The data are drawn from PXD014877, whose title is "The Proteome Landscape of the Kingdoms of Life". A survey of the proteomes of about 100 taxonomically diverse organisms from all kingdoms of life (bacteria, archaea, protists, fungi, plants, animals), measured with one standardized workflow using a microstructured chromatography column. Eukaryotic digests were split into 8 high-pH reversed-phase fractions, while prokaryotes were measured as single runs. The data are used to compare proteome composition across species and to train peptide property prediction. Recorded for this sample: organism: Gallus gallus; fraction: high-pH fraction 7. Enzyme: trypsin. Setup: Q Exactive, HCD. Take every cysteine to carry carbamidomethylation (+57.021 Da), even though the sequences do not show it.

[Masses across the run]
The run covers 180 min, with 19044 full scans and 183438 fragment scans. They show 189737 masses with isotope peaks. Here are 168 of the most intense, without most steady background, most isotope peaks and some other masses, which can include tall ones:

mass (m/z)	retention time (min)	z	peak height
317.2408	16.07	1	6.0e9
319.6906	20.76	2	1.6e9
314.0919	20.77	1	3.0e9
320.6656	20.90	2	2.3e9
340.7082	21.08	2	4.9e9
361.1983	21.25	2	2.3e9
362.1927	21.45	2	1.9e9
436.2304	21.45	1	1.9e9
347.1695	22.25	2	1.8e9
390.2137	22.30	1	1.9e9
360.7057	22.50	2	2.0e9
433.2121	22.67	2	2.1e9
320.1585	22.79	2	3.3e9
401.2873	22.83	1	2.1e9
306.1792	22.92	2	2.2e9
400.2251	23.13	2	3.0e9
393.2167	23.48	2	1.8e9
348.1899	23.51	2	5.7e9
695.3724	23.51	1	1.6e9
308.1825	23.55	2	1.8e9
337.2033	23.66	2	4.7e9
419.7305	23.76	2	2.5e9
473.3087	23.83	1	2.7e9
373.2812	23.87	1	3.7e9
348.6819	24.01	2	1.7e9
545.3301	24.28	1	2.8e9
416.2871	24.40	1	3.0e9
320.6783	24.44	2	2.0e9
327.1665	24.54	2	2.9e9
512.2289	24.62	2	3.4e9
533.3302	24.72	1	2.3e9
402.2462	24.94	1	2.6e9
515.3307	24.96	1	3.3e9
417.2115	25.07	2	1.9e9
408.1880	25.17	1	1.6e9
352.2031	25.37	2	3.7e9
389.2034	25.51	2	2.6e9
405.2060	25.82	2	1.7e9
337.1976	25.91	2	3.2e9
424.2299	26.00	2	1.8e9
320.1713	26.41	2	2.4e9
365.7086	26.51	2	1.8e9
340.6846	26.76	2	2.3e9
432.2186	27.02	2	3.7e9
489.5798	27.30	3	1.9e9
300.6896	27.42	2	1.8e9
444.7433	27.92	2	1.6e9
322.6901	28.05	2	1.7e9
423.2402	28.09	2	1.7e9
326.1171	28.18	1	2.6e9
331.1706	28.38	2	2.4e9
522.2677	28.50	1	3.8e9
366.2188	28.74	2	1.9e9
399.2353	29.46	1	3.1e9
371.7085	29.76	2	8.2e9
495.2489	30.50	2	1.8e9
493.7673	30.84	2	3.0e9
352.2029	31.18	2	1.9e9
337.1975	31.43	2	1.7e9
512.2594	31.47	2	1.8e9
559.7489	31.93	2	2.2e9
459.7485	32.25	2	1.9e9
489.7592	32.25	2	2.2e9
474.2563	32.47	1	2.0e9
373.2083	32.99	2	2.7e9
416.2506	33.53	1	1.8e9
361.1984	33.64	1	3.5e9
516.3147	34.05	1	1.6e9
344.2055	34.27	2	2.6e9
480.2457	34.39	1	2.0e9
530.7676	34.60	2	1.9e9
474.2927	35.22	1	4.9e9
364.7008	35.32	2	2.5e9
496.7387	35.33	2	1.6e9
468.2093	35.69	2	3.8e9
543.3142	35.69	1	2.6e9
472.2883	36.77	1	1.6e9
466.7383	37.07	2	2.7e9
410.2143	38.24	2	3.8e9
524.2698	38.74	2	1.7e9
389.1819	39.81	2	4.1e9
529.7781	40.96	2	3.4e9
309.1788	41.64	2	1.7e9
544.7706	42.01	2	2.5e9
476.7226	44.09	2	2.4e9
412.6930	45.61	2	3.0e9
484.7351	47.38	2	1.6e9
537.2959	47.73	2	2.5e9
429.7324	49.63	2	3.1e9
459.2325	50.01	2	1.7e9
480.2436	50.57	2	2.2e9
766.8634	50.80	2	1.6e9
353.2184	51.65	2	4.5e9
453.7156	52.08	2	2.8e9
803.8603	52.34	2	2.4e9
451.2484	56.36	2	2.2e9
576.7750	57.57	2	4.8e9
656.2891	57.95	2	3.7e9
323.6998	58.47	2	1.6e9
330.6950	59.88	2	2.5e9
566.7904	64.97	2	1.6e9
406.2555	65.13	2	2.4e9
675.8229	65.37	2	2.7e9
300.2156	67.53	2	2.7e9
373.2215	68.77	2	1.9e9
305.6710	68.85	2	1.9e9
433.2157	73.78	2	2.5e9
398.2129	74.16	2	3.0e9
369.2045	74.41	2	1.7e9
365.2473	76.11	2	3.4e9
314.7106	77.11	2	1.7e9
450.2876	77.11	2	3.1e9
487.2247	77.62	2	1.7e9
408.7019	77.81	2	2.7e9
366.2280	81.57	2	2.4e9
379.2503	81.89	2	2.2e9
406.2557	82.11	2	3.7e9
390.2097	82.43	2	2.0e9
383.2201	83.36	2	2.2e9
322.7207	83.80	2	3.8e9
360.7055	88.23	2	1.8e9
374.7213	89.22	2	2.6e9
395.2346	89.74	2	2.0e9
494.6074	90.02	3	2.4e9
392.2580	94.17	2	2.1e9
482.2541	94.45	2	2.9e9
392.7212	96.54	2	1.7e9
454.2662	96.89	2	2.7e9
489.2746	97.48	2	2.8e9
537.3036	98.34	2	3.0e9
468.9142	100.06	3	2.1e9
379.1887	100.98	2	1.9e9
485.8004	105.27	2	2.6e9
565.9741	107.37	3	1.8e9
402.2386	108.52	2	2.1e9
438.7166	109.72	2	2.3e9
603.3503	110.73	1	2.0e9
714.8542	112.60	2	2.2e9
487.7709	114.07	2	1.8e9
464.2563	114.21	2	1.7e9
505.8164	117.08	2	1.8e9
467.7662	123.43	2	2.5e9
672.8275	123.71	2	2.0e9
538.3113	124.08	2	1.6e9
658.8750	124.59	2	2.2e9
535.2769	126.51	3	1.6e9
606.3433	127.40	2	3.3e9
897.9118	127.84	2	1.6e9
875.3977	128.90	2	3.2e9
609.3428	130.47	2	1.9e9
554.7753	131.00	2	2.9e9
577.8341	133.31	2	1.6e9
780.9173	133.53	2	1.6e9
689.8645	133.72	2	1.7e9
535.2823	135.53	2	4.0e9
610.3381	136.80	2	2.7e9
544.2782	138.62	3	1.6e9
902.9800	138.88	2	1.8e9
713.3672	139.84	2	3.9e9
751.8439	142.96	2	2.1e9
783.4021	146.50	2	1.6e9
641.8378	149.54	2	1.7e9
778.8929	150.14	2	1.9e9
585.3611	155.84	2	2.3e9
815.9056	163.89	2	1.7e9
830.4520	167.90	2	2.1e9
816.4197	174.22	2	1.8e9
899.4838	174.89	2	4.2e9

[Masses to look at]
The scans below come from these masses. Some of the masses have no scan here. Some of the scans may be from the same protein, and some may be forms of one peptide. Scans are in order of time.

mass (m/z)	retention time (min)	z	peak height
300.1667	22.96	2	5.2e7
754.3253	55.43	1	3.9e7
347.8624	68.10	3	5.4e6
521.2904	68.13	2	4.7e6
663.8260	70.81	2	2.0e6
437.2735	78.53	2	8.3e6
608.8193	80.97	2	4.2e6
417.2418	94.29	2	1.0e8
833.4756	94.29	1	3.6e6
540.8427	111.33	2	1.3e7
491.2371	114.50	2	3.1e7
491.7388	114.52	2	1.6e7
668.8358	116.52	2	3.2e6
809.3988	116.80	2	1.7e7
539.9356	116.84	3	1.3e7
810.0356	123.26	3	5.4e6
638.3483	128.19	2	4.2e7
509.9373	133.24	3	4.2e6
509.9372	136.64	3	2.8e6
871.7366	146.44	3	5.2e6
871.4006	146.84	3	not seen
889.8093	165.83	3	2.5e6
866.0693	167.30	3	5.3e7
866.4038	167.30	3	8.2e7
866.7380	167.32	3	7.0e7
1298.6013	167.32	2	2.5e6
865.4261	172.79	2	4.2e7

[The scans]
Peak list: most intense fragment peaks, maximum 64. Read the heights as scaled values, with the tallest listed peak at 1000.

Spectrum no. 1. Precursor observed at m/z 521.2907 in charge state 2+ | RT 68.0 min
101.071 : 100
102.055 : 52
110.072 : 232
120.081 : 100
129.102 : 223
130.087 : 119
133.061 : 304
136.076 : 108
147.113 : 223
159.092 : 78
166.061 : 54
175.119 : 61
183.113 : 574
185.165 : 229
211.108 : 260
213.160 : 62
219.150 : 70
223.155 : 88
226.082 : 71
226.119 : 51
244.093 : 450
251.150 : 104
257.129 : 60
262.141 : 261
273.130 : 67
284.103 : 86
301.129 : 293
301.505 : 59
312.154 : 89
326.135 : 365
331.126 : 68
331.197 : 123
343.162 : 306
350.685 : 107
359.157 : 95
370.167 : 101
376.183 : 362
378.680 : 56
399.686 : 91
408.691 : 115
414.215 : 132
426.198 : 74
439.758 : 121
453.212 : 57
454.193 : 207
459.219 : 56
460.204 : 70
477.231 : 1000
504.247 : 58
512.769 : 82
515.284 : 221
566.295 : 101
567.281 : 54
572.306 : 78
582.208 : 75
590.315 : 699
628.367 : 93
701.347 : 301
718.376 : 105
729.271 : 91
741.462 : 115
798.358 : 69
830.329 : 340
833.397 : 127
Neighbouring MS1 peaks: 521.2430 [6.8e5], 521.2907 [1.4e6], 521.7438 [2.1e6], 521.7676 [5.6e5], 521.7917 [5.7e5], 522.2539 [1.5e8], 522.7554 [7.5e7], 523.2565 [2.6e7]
Assignments: 110.072 imm(H), 129.102 y1-H2O, 130.087 y1-NH3, 136.076 imm(Y), 147.113 y1, 301.129 b2, 331.197 y3, 414.215 b3, 439.758 y8(2+), 515.284 y5, 628.367 y6
What it could be:
* YHLIPSPSK: 99%
From: Tripeptidyl-peptidase 2 (TPP2, A0A1D5P774)

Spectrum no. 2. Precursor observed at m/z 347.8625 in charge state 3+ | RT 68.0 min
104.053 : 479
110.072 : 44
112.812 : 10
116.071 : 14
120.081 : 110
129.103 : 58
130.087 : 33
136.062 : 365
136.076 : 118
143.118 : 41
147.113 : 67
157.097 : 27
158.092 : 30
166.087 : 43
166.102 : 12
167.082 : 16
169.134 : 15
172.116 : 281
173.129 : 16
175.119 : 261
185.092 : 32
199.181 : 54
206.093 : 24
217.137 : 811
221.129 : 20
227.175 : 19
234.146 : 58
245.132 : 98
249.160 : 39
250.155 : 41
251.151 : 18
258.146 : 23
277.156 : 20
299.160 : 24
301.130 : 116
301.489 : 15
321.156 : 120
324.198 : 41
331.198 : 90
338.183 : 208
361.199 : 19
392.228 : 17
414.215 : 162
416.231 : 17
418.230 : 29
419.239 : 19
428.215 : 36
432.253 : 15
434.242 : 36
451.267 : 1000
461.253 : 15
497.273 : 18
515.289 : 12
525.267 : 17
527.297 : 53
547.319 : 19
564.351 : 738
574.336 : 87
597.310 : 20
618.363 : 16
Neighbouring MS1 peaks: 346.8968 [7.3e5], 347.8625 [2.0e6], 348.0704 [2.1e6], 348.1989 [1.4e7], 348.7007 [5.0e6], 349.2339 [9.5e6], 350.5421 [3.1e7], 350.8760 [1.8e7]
The same neutral mass as scan 1, at another charge and at about the same time. Shared peaks include scan 1's b2, b3, y1, y3 and y5.
Assignments: 110.072 imm(H), 129.103 y1-H2O, 130.087 y1-NH3, 136.076 imm(Y), 147.113 y1, 157.097 y3-H2O(2+), 166.102 y3(2+), 234.146 y2, 258.146 y5(2+), 301.130 b2, 331.198 y3, 414.215 b3, 418.230 y4, 497.273 y5-H2O, 515.289 y5, 527.297 b4
What it could be:
* YHLIPSPSK: 90%
From: Tripeptidyl-peptidase 2 (TPP2, A0A1D5P774)

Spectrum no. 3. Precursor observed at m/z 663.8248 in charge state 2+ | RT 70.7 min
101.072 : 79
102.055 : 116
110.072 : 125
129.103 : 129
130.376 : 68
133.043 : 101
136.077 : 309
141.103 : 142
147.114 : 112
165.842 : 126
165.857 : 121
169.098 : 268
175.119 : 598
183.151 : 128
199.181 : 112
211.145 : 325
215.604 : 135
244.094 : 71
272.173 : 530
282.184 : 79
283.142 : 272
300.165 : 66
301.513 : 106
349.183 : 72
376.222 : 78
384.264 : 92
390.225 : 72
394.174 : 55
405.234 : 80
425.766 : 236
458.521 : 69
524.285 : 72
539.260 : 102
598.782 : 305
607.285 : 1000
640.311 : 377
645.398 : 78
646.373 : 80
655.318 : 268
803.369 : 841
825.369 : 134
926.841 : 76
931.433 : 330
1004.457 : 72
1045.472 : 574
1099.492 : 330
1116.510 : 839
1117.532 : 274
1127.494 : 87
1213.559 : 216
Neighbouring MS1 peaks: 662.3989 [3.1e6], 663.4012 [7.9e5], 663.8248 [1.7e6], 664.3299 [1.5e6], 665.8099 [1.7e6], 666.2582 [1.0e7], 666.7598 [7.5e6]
Assignments: 101.072 imm(Q), 136.077 imm(Y), 141.103 internal PA-CO, 169.098 internal PA, 175.119 y1, 183.151 a2, 211.145 b2, 282.184 b3, 283.142 internal PAN, 349.183 y3, 524.285 b5, 539.260 y4, 607.285 y10(2+), 640.311 y5, 655.318 precursor-NH3(2+), 803.369 y6, 931.433 y7, 1045.472 y8, 1099.492 y9-NH3, 1116.510 y9, 1213.559 y10
What it could be:
* LPANQYTW(+3.99)SSR: 90%
From: Tripeptidyl-peptidase 2 (TPP2, A0A1D5P774)

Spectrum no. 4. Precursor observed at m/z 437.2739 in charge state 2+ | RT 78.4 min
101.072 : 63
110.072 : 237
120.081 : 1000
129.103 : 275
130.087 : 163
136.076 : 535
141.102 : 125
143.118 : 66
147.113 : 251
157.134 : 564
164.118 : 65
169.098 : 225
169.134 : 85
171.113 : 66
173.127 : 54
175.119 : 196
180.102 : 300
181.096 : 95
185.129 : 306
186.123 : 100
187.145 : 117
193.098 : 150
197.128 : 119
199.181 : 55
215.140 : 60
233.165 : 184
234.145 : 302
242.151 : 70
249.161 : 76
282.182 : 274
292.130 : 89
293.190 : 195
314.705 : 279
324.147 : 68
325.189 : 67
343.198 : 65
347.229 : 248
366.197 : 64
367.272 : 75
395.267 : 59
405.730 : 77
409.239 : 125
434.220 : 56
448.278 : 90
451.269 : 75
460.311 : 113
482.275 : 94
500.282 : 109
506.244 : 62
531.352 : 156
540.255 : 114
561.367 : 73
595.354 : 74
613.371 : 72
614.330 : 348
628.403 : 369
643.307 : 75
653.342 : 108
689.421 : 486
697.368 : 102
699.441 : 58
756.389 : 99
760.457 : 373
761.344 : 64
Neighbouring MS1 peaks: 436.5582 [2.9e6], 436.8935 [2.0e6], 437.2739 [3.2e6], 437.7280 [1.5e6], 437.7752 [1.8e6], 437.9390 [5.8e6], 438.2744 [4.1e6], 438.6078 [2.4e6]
Assignments: 129.103 y1-H2O, 130.087 y1-NH3, 147.113 y1, 157.134 a2, 185.129 b2, 234.145 y2, 242.151 b3, 343.198 internal GALT, 347.229 y3, 448.278 y4, 561.367 y5, 689.421 y7, 760.457 y8
What it could be:
* LAGALTLSK: 99%
From: Tripeptidyl-peptidase 2 (TPP2, A0A1D5P774)

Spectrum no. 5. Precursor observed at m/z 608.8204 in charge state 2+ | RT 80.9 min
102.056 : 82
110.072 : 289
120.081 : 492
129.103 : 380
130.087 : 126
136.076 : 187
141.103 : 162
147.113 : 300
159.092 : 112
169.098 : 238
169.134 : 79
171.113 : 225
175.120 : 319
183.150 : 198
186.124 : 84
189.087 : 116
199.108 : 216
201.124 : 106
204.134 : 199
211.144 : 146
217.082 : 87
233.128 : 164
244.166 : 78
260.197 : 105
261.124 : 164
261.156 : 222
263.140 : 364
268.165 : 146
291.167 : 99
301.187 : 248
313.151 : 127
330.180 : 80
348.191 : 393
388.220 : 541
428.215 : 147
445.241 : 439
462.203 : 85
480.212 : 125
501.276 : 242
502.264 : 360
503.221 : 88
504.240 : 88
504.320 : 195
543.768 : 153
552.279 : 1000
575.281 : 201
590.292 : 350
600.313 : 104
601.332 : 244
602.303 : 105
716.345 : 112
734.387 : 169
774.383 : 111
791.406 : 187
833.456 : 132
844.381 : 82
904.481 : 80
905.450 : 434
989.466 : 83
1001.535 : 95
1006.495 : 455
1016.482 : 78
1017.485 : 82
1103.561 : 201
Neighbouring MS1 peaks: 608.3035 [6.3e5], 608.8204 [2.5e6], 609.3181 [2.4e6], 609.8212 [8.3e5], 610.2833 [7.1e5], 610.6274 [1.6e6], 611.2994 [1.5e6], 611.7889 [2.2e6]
Assignments: 129.103 y1-H2O, 130.087 y1-NH3, 147.113 y1, 159.092 imm(W), 183.150 a2, 186.124 y2-H2O, 204.134 y2, 211.144 b2, 291.167 y3, 313.151 internal PTN, 388.220 y4, 502.264 y5, 543.768 y10-NH3(2+), 552.279 y10(2+), 600.313 precursor-NH3(2+), 601.332 y6, 774.383 y7-NH3, 791.406 y7, 905.450 y8, 989.466 y9-NH3, 1006.495 y9
What it could be:
* IPTNW(+3.99)VNPSGK: 90%
From: Tripeptidyl-peptidase 2 (TPP2, A0A1D5P774)

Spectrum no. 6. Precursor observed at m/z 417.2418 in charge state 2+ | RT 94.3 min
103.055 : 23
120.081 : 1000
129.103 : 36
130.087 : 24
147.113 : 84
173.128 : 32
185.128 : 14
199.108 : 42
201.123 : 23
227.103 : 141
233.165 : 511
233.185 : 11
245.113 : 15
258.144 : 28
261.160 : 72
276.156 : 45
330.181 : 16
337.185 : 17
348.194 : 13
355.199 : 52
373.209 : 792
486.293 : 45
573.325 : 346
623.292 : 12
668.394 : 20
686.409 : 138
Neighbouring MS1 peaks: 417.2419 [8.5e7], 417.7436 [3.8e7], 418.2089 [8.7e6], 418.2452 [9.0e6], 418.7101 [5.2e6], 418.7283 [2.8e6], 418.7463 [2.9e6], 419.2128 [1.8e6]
Assignments: 120.081 imm(F), 129.103 y1-H2O, 130.087 y1-NH3, 147.113 y1, 173.128 internal LS-CO, 199.108 internal PE-CO, 201.123 internal LS, 227.103 internal PE, 233.165 a2, 258.144 y2-H2O, 261.160 b2, 276.156 y2, 330.181 b3-H2O, 348.194 b3, 355.199 y3-H2O, 373.209 y3, 486.293 y4, 573.325 y5, 668.394 y6-H2O, 686.409 y6
What it could be:
* FLSLPEK: 95%
From: Tripeptidyl-peptidase 2 (TPP2, A0A1D5P774)

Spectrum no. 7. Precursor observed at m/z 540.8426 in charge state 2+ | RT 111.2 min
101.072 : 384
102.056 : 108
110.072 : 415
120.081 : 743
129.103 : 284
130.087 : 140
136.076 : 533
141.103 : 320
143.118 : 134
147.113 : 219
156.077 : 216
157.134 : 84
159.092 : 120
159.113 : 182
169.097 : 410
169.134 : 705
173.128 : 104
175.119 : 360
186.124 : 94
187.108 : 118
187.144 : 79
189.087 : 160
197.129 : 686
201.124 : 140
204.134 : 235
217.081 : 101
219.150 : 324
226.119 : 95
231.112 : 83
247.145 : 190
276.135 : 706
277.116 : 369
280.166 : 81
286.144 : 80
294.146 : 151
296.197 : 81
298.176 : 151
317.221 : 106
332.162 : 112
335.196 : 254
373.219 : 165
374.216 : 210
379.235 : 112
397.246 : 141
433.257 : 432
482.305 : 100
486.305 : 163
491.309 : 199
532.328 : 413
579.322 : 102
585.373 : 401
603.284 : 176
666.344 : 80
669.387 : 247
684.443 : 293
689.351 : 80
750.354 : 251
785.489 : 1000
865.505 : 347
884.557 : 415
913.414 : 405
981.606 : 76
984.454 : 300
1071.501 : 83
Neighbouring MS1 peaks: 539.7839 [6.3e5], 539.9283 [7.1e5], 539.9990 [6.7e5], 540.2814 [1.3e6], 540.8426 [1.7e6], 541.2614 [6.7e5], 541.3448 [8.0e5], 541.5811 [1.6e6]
Assignments: 169.134 a2, 175.119 y1, 197.129 b2, 280.166 internal PVT-H2O, 296.197 b3, 298.176 internal PVT, 373.219 y3, 379.235 b4-H2O, 397.246 b4, 482.305 y9-H2O(2+), 486.305 y4, 491.309 y9(2+), 532.328 precursor-NH3(2+), 585.373 y5, 684.443 y6, 785.489 y7, 884.557 y8, 981.606 y9
What it could be:
* VPVTVVIPTR: 99%
From: Tripeptidyl-peptidase 2 (TPP2, A0A1D5P774)

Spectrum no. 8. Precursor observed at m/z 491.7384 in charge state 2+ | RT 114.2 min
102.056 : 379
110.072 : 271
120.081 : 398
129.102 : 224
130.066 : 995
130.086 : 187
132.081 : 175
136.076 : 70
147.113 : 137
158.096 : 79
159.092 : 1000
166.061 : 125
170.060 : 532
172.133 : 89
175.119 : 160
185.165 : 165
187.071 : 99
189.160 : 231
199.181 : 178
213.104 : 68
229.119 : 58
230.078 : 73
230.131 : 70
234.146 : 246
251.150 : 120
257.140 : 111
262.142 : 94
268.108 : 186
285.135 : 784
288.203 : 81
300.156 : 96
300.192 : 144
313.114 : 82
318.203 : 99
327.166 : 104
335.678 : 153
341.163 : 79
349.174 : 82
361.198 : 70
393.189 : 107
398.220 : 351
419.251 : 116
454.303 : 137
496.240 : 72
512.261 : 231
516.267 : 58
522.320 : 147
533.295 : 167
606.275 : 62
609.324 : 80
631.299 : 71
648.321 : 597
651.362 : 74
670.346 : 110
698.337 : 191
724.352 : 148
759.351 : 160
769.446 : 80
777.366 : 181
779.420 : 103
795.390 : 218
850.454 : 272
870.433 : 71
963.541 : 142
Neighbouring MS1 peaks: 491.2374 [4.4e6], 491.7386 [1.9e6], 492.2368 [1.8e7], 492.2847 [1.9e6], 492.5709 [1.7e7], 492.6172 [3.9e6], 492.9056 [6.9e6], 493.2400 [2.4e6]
Assignments: 120.081 imm(F), 129.102 y1-H2O, 130.086 y1-NH3, 147.113 y1, 159.092 imm(W), 230.131 a2, 234.146 y2, 300.156 internal ADL, 349.174 y3, 496.240 y4, 609.324 y5, 724.352 y6, 795.390 y7
What it could be:
* WADLFDSK picked at isotope +1: 99%
From: Tripeptidyl-peptidase 2 (TPP2, A0A1D5P774)

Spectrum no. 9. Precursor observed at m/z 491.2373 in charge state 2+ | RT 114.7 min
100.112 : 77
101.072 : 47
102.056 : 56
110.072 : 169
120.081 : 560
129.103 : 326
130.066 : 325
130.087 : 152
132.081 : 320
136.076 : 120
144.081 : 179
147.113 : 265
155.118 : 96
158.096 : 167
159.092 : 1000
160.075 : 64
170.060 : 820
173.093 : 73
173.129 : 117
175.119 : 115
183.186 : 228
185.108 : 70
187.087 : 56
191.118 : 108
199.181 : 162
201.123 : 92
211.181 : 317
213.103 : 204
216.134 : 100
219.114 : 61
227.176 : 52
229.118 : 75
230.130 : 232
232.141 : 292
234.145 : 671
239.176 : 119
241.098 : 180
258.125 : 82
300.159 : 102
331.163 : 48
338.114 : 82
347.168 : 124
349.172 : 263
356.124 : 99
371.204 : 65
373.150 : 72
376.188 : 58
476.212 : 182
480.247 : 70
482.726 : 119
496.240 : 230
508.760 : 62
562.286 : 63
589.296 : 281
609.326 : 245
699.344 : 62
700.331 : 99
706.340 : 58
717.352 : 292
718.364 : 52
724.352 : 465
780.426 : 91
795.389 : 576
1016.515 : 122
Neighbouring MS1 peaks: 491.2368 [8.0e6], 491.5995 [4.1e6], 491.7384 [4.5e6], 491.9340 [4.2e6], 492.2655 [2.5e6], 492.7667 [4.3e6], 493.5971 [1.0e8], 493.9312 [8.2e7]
Assignments: 120.081 imm(F), 129.103 y1-H2O, 130.087 y1-NH3, 147.113 y1, 159.092 imm(W), 201.123 internal DL-CO, 216.134 y2-H2O, 229.118 internal DL, 230.130 a2, 234.145 y2, 258.125 b2, 300.159 internal ADL, 331.163 y3-H2O, 349.172 y3, 373.150 b3, 376.188 internal DLF, 482.726 precursor-NH3(2+), 496.240 y4, 609.326 y5, 706.340 y6-H2O, 724.352 y6, 795.389 y7
What it could be:
* WADLFDSK: 99%
From: Tripeptidyl-peptidase 2 (TPP2, A0A1D5P774)

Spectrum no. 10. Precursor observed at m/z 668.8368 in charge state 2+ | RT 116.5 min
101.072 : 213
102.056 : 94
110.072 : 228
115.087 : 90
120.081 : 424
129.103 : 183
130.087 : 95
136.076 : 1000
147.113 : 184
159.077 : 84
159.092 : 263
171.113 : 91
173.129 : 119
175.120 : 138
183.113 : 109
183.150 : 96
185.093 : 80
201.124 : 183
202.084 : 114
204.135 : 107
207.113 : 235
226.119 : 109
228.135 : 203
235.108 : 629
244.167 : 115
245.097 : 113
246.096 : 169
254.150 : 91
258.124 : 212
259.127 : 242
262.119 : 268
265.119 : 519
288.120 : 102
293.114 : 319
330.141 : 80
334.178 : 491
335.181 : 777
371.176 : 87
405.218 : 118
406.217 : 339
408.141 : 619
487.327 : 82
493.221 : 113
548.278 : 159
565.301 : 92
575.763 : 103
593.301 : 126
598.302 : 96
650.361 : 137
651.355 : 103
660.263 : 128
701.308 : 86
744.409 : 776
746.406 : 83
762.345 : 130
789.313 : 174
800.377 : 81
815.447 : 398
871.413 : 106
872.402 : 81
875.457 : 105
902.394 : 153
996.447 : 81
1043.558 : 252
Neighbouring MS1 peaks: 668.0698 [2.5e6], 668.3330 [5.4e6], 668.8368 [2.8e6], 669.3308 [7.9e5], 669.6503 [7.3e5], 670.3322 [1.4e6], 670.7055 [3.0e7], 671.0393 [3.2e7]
Assignments: 102.056 imm(E), 129.103 y1-H2O, 130.087 y1-NH3, 136.076 imm(Y), 147.113 y1, 265.119 a2, 293.114 b2, 371.176 internal PCI, 408.141 b3, 487.327 y4, 598.302 internal PCINL, 744.409 y6, 815.447 y7, 1043.558 y9
What it could be:
* YEDIAPCINLK picked at isotope +1: 99%
From: Tripeptidyl-peptidase 2 (TPP2, A0A1D5P774)

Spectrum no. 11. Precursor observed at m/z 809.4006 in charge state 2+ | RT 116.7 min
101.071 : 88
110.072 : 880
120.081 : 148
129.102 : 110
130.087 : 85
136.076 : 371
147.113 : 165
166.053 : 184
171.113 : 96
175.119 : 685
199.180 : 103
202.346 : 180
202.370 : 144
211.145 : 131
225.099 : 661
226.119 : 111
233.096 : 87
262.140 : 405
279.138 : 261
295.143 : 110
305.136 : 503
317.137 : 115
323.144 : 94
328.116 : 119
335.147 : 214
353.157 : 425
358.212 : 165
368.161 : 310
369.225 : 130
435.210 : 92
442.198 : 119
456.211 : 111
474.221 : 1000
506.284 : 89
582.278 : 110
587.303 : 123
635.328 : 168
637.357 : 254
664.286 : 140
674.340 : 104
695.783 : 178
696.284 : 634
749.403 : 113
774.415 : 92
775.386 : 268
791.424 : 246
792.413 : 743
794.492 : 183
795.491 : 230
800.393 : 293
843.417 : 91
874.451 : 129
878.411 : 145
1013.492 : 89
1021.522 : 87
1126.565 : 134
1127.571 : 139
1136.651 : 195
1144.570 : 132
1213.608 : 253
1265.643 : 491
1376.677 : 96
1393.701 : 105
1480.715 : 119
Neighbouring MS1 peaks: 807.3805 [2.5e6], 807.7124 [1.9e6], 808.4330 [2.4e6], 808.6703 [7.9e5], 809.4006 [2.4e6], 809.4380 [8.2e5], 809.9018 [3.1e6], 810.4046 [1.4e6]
Assignments: 101.071 imm(Q), 110.072 imm(H), 120.081 imm(F), 129.102 y1-H2O, 130.087 y1-NH3, 147.113 y1, 211.145 internal LP, 225.099 b2, 226.119 internal QP, 262.140 y2, 295.143 internal FF, 328.116 internal PDD, 335.147 b3-H2O, 353.157 b3, 456.211 y4-H2O, 474.221 y4, 587.303 y5, 674.340 y6, 775.386 y7, 800.393 precursor-H2O(2+), 843.417 b7, 874.451 y8, 1013.492 b9-H2O, 1021.522 y9, 1126.565 b10-H2O, 1127.571 b10-H2O M+1, 1144.570 b10, 1265.643 y11, 1376.677 y12-NH3, 1393.701 y12
What it could be:
* HSQPFFVTSLPDDK: 99%
From: Tripeptidyl-peptidase 2 (TPP2, A0A1D5P774)

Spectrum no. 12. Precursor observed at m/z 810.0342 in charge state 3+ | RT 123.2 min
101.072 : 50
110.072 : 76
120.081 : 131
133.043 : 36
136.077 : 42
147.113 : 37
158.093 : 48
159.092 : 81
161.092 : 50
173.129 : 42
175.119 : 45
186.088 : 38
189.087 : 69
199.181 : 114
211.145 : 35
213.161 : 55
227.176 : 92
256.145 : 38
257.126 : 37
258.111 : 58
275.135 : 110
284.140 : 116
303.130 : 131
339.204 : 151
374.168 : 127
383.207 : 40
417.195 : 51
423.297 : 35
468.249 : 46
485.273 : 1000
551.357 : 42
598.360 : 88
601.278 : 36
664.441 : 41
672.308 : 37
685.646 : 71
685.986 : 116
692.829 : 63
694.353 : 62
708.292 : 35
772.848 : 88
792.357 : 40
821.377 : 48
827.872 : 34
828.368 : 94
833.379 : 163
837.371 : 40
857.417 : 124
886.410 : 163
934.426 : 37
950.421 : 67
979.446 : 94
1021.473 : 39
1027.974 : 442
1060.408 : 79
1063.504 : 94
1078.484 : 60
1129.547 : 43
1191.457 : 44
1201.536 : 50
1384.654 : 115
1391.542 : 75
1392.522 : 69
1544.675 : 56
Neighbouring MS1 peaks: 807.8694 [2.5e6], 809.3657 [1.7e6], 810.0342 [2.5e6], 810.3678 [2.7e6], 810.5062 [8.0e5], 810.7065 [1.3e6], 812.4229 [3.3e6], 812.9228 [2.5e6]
Assignments: 101.072 imm(Q), 110.072 imm(H), 133.043 imm(C(cam)), 158.093 y1-NH3, 159.092 imm(W), 161.092 a2, 175.119 y1, 189.087 b2, 275.135 a3, 303.130 b3, 374.168 b4, 383.207 internal PWV, 692.829 y11(2+), 708.292 y5, 772.848 y12(2+), 821.377 y6, 827.872 y13-H2O(2+), 828.368 y13-NH3(2+), 886.410 y14(2+), 950.421 y7, 979.446 y15(2+), 1027.974 y16(2+), 1063.504 y8, 1384.654 y11, 1544.675 y12
What it could be:
* TSNAPWVQCPSHLELMNQCR: 99%
From: Tripeptidyl-peptidase 2 (TPP2, A0A1D5P774)

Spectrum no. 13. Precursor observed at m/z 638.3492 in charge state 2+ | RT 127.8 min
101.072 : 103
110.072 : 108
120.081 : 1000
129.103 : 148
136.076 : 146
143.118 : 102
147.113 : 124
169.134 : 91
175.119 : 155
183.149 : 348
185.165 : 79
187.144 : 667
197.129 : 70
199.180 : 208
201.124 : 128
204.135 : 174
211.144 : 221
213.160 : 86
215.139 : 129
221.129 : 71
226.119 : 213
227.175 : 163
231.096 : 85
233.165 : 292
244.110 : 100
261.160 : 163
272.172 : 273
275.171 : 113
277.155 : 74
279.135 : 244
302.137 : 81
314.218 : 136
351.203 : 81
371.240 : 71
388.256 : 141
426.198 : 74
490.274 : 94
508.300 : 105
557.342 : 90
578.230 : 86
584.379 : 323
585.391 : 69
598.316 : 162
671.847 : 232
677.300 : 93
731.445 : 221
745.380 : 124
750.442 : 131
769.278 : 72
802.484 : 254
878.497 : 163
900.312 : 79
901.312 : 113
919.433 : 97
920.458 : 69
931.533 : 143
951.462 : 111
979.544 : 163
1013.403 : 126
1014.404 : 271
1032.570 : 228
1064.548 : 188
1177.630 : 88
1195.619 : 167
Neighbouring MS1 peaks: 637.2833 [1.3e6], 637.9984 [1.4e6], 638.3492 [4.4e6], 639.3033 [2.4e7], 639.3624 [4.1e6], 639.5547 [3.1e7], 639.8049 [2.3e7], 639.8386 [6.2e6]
Assignments: 120.081 imm(F), 129.103 y1-H2O, 147.113 y1, 204.135 y2, 226.119 b3-H2O, 275.171 y3, 302.137 internal TEA, 388.256 y4, 584.379 y6, 731.445 y7, 802.484 y8, 931.533 y9, 1032.570 y10
What it could be:
* GSVTEAFPVLAGK: 99%
From: Tripeptidyl-peptidase 2 (TPP2, A0A1D5P774)

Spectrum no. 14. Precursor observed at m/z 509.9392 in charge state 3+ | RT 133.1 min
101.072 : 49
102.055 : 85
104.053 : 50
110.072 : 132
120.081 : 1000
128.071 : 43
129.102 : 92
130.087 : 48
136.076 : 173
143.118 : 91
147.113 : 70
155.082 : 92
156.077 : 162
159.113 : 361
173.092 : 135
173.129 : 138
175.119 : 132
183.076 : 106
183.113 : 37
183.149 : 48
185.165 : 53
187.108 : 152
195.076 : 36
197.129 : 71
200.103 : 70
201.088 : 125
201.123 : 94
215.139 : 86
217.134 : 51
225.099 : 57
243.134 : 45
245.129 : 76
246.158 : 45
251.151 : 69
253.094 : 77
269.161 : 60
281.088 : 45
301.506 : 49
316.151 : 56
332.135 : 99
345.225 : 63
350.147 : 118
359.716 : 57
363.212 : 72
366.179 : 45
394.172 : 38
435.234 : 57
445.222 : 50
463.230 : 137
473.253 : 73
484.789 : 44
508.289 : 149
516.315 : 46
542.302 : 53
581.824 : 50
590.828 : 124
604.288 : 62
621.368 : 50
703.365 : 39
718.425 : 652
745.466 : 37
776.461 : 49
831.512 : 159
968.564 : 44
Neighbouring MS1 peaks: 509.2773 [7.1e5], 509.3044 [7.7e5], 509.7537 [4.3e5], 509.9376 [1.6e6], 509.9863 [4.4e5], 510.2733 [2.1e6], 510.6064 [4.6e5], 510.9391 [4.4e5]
Assignments: 102.055 a1, 110.072 imm(H), 120.081 imm(F), 136.076 imm(Y), 173.092 a2, 175.119 y1, 183.076 b2-H2O, 201.088 b2, 217.134 internal FP-CO, 225.099 internal N(+0.98)H-CO, 245.129 internal FP, 246.158 y2, 251.151 internal HL, 253.094 internal N(+0.98)H, 345.225 y3, 350.147 internal PN(+0.98)H, 359.716 y6(2+), 366.179 internal N(+0.98)HL, 463.230 internal PN(+0.98)HL, 484.789 y8(2+), 508.289 y4, 542.302 y9(2+), 590.828 y10(2+), 621.368 y5, 718.425 y6, 831.512 y7, 968.564 y8
What it could be:
* EAFPN(+0.98)HLPLYVAR: 90%
From: Tripeptidyl-peptidase 2 (TPP2, A0A1D5P774)

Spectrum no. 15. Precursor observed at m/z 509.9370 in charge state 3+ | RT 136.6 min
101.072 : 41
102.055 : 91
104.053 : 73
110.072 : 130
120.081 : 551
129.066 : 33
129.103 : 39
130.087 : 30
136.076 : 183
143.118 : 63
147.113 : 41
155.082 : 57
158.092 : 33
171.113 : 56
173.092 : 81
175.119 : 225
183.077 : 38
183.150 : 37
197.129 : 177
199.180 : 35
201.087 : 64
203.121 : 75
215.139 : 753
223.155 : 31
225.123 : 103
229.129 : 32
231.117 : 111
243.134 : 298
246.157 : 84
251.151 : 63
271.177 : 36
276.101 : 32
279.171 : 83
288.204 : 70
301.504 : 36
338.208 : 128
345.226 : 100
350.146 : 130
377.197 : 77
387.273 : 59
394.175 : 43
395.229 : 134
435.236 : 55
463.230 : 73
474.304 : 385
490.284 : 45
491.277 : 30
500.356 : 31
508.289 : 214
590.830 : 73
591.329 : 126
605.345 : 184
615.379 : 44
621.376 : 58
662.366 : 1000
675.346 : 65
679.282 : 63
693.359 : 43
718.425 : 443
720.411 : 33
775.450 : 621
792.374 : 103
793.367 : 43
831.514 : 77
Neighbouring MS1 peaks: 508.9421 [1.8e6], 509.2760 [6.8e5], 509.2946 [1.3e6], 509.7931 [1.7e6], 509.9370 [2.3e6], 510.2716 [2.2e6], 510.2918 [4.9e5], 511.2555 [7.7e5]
The same precursor as scan 14, but 3 min later. Shared peaks include that scan's y1, y2, y3, y4, y5, y6, y7 and y10(2+).
Assignments: 102.055 a1, 110.072 imm(H), 120.081 imm(F), 136.076 imm(Y), 158.092 y1-NH3, 173.092 a2, 175.119 y1, 183.077 b2-H2O, 201.087 b2, 229.129 y2-NH3, 246.157 y2, 345.226 y3, 350.146 internal PN(+0.98)H, 463.230 internal PN(+0.98)HL, 508.289 y4, 590.830 y10(2+), 621.376 y5, 679.282 b6-H2O, 718.425 y6, 792.374 b7-H2O, 831.514 y7
What it could be:
* EAFPN(+0.98)HLPLYVAR: 95%
From: Tripeptidyl-peptidase 2 (TPP2, A0A1D5P774)

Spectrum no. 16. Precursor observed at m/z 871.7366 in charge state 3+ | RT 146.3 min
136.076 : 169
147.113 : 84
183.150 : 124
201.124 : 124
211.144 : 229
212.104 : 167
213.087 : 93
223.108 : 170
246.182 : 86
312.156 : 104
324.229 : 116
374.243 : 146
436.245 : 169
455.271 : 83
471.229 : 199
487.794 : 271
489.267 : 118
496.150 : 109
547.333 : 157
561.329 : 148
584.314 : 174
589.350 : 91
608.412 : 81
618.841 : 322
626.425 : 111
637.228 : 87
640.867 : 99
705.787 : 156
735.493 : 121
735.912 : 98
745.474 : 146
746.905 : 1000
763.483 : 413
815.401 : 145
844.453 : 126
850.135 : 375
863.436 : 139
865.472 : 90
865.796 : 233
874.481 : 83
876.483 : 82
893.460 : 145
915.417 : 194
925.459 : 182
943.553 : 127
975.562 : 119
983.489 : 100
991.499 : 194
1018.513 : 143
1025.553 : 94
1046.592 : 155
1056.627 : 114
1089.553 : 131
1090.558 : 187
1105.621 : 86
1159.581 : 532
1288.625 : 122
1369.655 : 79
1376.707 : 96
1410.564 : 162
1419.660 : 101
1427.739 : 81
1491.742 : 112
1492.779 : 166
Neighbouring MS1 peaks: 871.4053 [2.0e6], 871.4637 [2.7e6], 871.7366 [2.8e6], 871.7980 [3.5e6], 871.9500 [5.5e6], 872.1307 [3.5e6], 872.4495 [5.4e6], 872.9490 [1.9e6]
Assignments: 136.076 imm(Y), 212.104 b4(2+), 436.245 y8(2+), 589.350 y5, 705.787 b12(2+), 915.417 b8, 1018.513 y9, 1025.553 y10-CH4SO, 1089.553 y10, 1090.558 y10 M+1, 1410.564 b12
What it could be:
* EGVHYTEVCGYDIAM(+15.99)PNAGPLFR picked at isotope +1: 85%
* something unlisted: 15%
From: Tripeptidyl-peptidase 2 (TPP2, A0A1D5P774)

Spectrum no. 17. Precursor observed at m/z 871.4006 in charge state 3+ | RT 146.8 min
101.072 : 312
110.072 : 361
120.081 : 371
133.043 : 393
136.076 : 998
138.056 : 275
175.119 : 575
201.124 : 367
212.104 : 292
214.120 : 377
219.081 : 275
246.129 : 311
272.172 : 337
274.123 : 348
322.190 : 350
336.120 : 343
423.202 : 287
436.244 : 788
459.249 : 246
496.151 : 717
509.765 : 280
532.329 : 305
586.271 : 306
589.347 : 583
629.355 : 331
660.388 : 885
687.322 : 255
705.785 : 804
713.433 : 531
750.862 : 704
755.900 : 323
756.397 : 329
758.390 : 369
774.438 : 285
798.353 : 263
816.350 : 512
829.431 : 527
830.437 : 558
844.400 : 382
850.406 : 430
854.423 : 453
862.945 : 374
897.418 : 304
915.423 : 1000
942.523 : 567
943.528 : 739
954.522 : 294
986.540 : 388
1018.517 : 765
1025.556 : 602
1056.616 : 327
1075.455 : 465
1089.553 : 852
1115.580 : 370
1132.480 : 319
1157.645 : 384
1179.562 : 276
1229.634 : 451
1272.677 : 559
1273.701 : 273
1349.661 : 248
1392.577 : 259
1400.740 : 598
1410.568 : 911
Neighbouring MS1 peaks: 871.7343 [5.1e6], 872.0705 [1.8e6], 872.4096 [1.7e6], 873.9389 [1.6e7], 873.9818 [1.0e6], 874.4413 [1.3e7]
Assignments: 110.072 imm(H), 120.081 imm(F), 133.043 imm(C(cam)), 136.076 imm(Y), 175.119 y1, 212.104 b4(2+), 219.081 internal AM(+15.99), 322.190 y2, 336.120 internal GYD, 423.202 b4, 436.244 y8(2+), 496.151 internal CGYD, 509.765 y9(2+), 532.329 y4, 586.271 b5, 589.347 y5, 660.388 y6, 687.322 b6, 705.785 b12(2+), 774.438 y7, 798.353 b7-H2O, 816.350 b7, 897.418 b8-H2O, 915.423 b8, 954.522 y9-CH4SO, 1018.517 y9, 1025.556 y10-CH4SO, 1075.455 b9, 1089.553 y10, 1132.480 b10, 1392.577 b12-H2O, 1410.568 b12
What it could be:
* EGVHYTEVCGYDIAM(+15.99)PNAGPLFR: 99%
From: Tripeptidyl-peptidase 2 (TPP2, A0A1D5P774)

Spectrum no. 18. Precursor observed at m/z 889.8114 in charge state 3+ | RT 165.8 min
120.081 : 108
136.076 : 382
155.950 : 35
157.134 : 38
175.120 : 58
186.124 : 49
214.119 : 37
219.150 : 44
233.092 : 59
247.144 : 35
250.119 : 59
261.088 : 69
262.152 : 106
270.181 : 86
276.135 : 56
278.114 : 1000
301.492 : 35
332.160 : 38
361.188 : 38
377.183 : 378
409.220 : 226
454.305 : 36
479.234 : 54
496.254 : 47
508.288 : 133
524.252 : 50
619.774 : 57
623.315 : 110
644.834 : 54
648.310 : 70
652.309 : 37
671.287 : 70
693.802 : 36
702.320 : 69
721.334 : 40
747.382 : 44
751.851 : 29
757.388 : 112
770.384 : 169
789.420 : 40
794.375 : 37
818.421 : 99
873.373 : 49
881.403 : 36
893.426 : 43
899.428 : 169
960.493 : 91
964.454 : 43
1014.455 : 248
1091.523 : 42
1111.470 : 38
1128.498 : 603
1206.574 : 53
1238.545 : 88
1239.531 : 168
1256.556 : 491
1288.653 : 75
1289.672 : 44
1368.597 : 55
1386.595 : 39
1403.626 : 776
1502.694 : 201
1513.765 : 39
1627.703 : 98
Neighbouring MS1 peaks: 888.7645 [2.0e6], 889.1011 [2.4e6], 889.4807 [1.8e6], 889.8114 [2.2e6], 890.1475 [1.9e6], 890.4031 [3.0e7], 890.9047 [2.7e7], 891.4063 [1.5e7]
Assignments: no assignments
What it could be: no peptide assigned

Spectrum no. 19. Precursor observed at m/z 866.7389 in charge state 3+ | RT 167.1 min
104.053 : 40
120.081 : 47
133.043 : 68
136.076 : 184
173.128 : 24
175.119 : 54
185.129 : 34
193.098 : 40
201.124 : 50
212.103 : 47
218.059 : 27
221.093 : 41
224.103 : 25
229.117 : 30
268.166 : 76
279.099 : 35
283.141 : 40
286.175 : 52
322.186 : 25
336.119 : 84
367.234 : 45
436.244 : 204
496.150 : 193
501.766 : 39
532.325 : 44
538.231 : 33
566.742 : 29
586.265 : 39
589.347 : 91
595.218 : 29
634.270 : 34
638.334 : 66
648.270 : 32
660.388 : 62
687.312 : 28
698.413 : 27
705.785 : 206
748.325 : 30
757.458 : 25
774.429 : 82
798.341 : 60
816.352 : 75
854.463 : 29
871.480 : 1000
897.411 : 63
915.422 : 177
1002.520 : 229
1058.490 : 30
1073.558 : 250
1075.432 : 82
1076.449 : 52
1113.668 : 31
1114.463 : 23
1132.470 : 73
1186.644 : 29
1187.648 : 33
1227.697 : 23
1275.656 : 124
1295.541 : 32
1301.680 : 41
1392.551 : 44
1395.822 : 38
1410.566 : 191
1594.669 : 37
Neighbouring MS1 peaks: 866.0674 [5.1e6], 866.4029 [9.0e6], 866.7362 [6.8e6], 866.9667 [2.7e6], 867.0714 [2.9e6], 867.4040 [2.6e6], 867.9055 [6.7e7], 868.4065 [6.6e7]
Assignments: 104.053 imm(M), 120.081 imm(F), 133.043 imm(C(cam)), 136.076 imm(Y), 175.119 y1, 185.129 internal IA, 193.098 internal GY-CO, 201.124 internal EV-CO, 212.103 b4(2+), 218.059 internal CG, 221.093 internal GY, 229.117 internal EV, 268.166 internal GPL, 279.099 internal YD, 283.141 internal PNA, 322.186 y2, 336.119 internal GYD, 436.244 y8(2+), 496.150 internal CGYD, 501.766 y9(2+), 532.325 y4, 538.231 b9(2+), 566.742 b10(2+), 586.265 b5, 589.347 y5, 648.270 b11(2+), 660.388 y6, 687.312 b6, 705.785 b12(2+), 774.429 y7, 798.341 b7-H2O, 816.352 b7, 871.480 y8, 897.411 b8-H2O, 915.422 b8, 1002.520 y9, 1073.558 y10, 1114.463 b10-H2O, 1132.470 b10, 1186.644 y11, 1187.648 y11 M+1, 1295.541 b11, 1301.680 y12, 1392.551 b12-H2O, 1410.566 b12
What it could be:
* EGVHYTEVCGYDIAMPNAGPLFR picked at isotope +2: 99%
From: Tripeptidyl-peptidase 2 (TPP2, A0A1D5P774)

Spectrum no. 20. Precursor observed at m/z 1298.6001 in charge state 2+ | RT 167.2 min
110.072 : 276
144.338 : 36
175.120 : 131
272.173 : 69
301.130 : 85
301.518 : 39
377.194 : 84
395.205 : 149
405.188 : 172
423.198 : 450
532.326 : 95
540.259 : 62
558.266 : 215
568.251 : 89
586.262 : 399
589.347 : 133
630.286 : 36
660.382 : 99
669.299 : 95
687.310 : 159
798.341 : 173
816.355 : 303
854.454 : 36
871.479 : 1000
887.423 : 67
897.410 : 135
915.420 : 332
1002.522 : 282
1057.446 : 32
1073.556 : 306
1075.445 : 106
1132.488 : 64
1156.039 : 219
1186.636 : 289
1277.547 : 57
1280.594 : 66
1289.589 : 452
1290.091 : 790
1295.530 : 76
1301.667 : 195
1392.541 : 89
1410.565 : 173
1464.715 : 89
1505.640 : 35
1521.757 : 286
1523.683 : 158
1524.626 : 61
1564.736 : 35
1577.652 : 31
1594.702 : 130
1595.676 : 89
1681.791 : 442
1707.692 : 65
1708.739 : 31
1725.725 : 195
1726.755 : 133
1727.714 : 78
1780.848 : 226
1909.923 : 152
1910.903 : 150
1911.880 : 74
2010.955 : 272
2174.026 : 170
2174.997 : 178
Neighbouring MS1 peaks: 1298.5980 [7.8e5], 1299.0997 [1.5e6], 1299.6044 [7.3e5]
Compared with scan 17, this peptide measures about 15.99 Da lighter. The peaks in common include that scan's b8, b9, b10, b12, y1, y4, y5 and y6. Shifted by that mass: scan 17's y9 to 1002.522, y10 to 1073.556.
Assignments: 110.072 imm(H), 175.120 y1, 301.130 internal HY, 395.205 a4, 405.188 b4-H2O, 423.198 b4, 532.326 y4, 558.266 a5, 568.251 b5-H2O, 586.262 b5, 589.347 y5, 660.382 y6, 669.299 b6-H2O, 687.310 b6, 798.341 b7-H2O, 816.355 b7, 854.454 y8-NH3, 871.479 y8, 887.423 a8, 897.410 b8-H2O, 915.420 b8, 1002.522 y9, 1057.446 b9-H2O, 1073.556 y10, 1075.445 b9, 1132.488 b10, 1156.039 y20(2+), 1186.636 y11, 1277.547 b11-H2O, 1289.589 precursor-H2O(2+), 1290.091 precursor-NH3(2+), 1295.530 b11, 1301.667 y12, 1392.541 b12-H2O, 1410.565 b12, 1464.715 y13, 1505.640 b13-H2O, 1521.757 y14, 1594.702 b14, 1681.791 y15, 1707.692 b15-H2O, 1725.725 b15, 1780.848 y16, 1909.923 y17, 2010.955 y18, 2174.026 y19
What it could be:
* EGVHYTEVCGYDIAMPNAGPLFR: 99%
From: Tripeptidyl-peptidase 2 (TPP2, A0A1D5P774)

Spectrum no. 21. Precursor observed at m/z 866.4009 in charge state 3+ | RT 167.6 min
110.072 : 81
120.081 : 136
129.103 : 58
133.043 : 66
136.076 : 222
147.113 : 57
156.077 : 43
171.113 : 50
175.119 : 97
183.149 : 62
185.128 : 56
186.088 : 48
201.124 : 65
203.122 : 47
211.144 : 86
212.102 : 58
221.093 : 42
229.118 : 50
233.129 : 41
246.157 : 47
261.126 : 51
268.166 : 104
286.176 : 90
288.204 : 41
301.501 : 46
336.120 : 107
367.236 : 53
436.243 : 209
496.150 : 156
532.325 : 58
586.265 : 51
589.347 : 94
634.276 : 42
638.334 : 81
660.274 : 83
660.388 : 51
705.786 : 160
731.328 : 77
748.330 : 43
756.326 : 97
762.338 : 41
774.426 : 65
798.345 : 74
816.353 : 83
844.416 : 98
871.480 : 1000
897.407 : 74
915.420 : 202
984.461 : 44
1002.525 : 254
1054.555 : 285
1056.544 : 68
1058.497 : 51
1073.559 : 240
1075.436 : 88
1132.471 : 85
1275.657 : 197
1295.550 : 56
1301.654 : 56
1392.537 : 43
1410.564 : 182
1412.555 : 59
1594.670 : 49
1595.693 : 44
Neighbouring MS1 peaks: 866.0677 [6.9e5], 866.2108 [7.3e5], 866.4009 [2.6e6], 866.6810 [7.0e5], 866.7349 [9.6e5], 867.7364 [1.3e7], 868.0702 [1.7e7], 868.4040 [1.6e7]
Assignments: 110.072 imm(H), 120.081 imm(F), 133.043 imm(C(cam)), 136.076 imm(Y), 175.119 y1, 183.149 internal PL-CO, 185.128 internal IA, 186.088 internal NA, 201.124 internal EV-CO, 211.144 internal PL, 212.102 b4(2+), 221.093 internal GY, 229.118 internal EV, 268.166 internal GPL, 336.120 internal GYD, 436.243 y8(2+), 496.150 internal CGYD, 532.325 y4, 586.265 b5, 589.347 y5, 660.388 y6, 705.786 b12(2+), 762.338 b13(2+), 774.426 y7, 798.345 b7-H2O, 816.353 b7, 871.480 y8, 897.407 b8-H2O, 915.420 b8, 1002.525 y9, 1056.544 y10-NH3, 1073.559 y10, 1132.471 b10, 1295.550 b11, 1301.654 y12, 1392.537 b12-H2O, 1410.564 b12, 1594.670 b14
What it could be:
* EGVHYTEVCGYDIAMPNAGPLFR picked at isotope +1: 99%
From: Tripeptidyl-peptidase 2 (TPP2, A0A1D5P774)

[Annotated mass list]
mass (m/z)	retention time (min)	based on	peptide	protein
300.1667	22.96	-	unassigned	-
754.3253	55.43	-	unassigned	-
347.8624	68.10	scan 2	YHLIPSPSK	TPP2
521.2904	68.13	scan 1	YHLIPSPSK	TPP2
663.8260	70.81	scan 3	LPANQYTW(+3.99)SSR	TPP2
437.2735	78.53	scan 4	LAGALTLSK	TPP2
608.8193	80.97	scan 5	IPTNW(+3.99)VNPSGK	TPP2
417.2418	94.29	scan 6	FLSLPEK	TPP2
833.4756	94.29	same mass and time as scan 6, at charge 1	FLSLPEK	TPP2
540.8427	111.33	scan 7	VPVTVVIPTR	TPP2
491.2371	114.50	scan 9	WADLFDSK	TPP2
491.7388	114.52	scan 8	WADLFDSK picked at isotope +1	TPP2
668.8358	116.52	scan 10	YEDIAPCINLK picked at isotope +1	TPP2
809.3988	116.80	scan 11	HSQPFFVTSLPDDK	TPP2
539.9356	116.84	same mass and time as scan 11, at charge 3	HSQPFFVTSLPDDK	TPP2
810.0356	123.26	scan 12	TSNAPWVQCPSHLELMNQCR	TPP2
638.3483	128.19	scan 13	GSVTEAFPVLAGK	TPP2
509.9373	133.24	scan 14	EAFPN(+0.98)HLPLYVAR	TPP2
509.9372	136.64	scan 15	EAFPN(+0.98)HLPLYVAR	TPP2
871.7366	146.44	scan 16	EGVHYTEVCGYDIAM(+15.99)PNAGPLFR picked at isotope +1	TPP2
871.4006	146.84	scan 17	EGVHYTEVCGYDIAM(+15.99)PNAGPLFR	TPP2
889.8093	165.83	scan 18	unassigned	-
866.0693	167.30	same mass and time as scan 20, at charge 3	EGVHYTEVCGYDIAMPNAGPLFR	TPP2
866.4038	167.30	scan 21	EGVHYTEVCGYDIAMPNAGPLFR picked at isotope +1	TPP2
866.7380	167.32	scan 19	EGVHYTEVCGYDIAMPNAGPLFR picked at isotope +2	TPP2
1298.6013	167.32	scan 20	EGVHYTEVCGYDIAMPNAGPLFR	TPP2
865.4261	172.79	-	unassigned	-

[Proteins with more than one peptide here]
- Scans 1, 2, 3, 4, 5, 6, 7, 8, 9, 10, 11, 12, 13, 14, 15, 16, 17, 19, 20 and 21: 13 peptides of Tripeptidyl-peptidase 2 (TPP2, A0A1D5P774). These scans cover residues 155-165, 458-468, 630-649, 662-694, 765-784, 837-847, 1001-1014, 1025-1033, 1060-1068, 1116-1128 and 1242-1249 of its 1318 residues.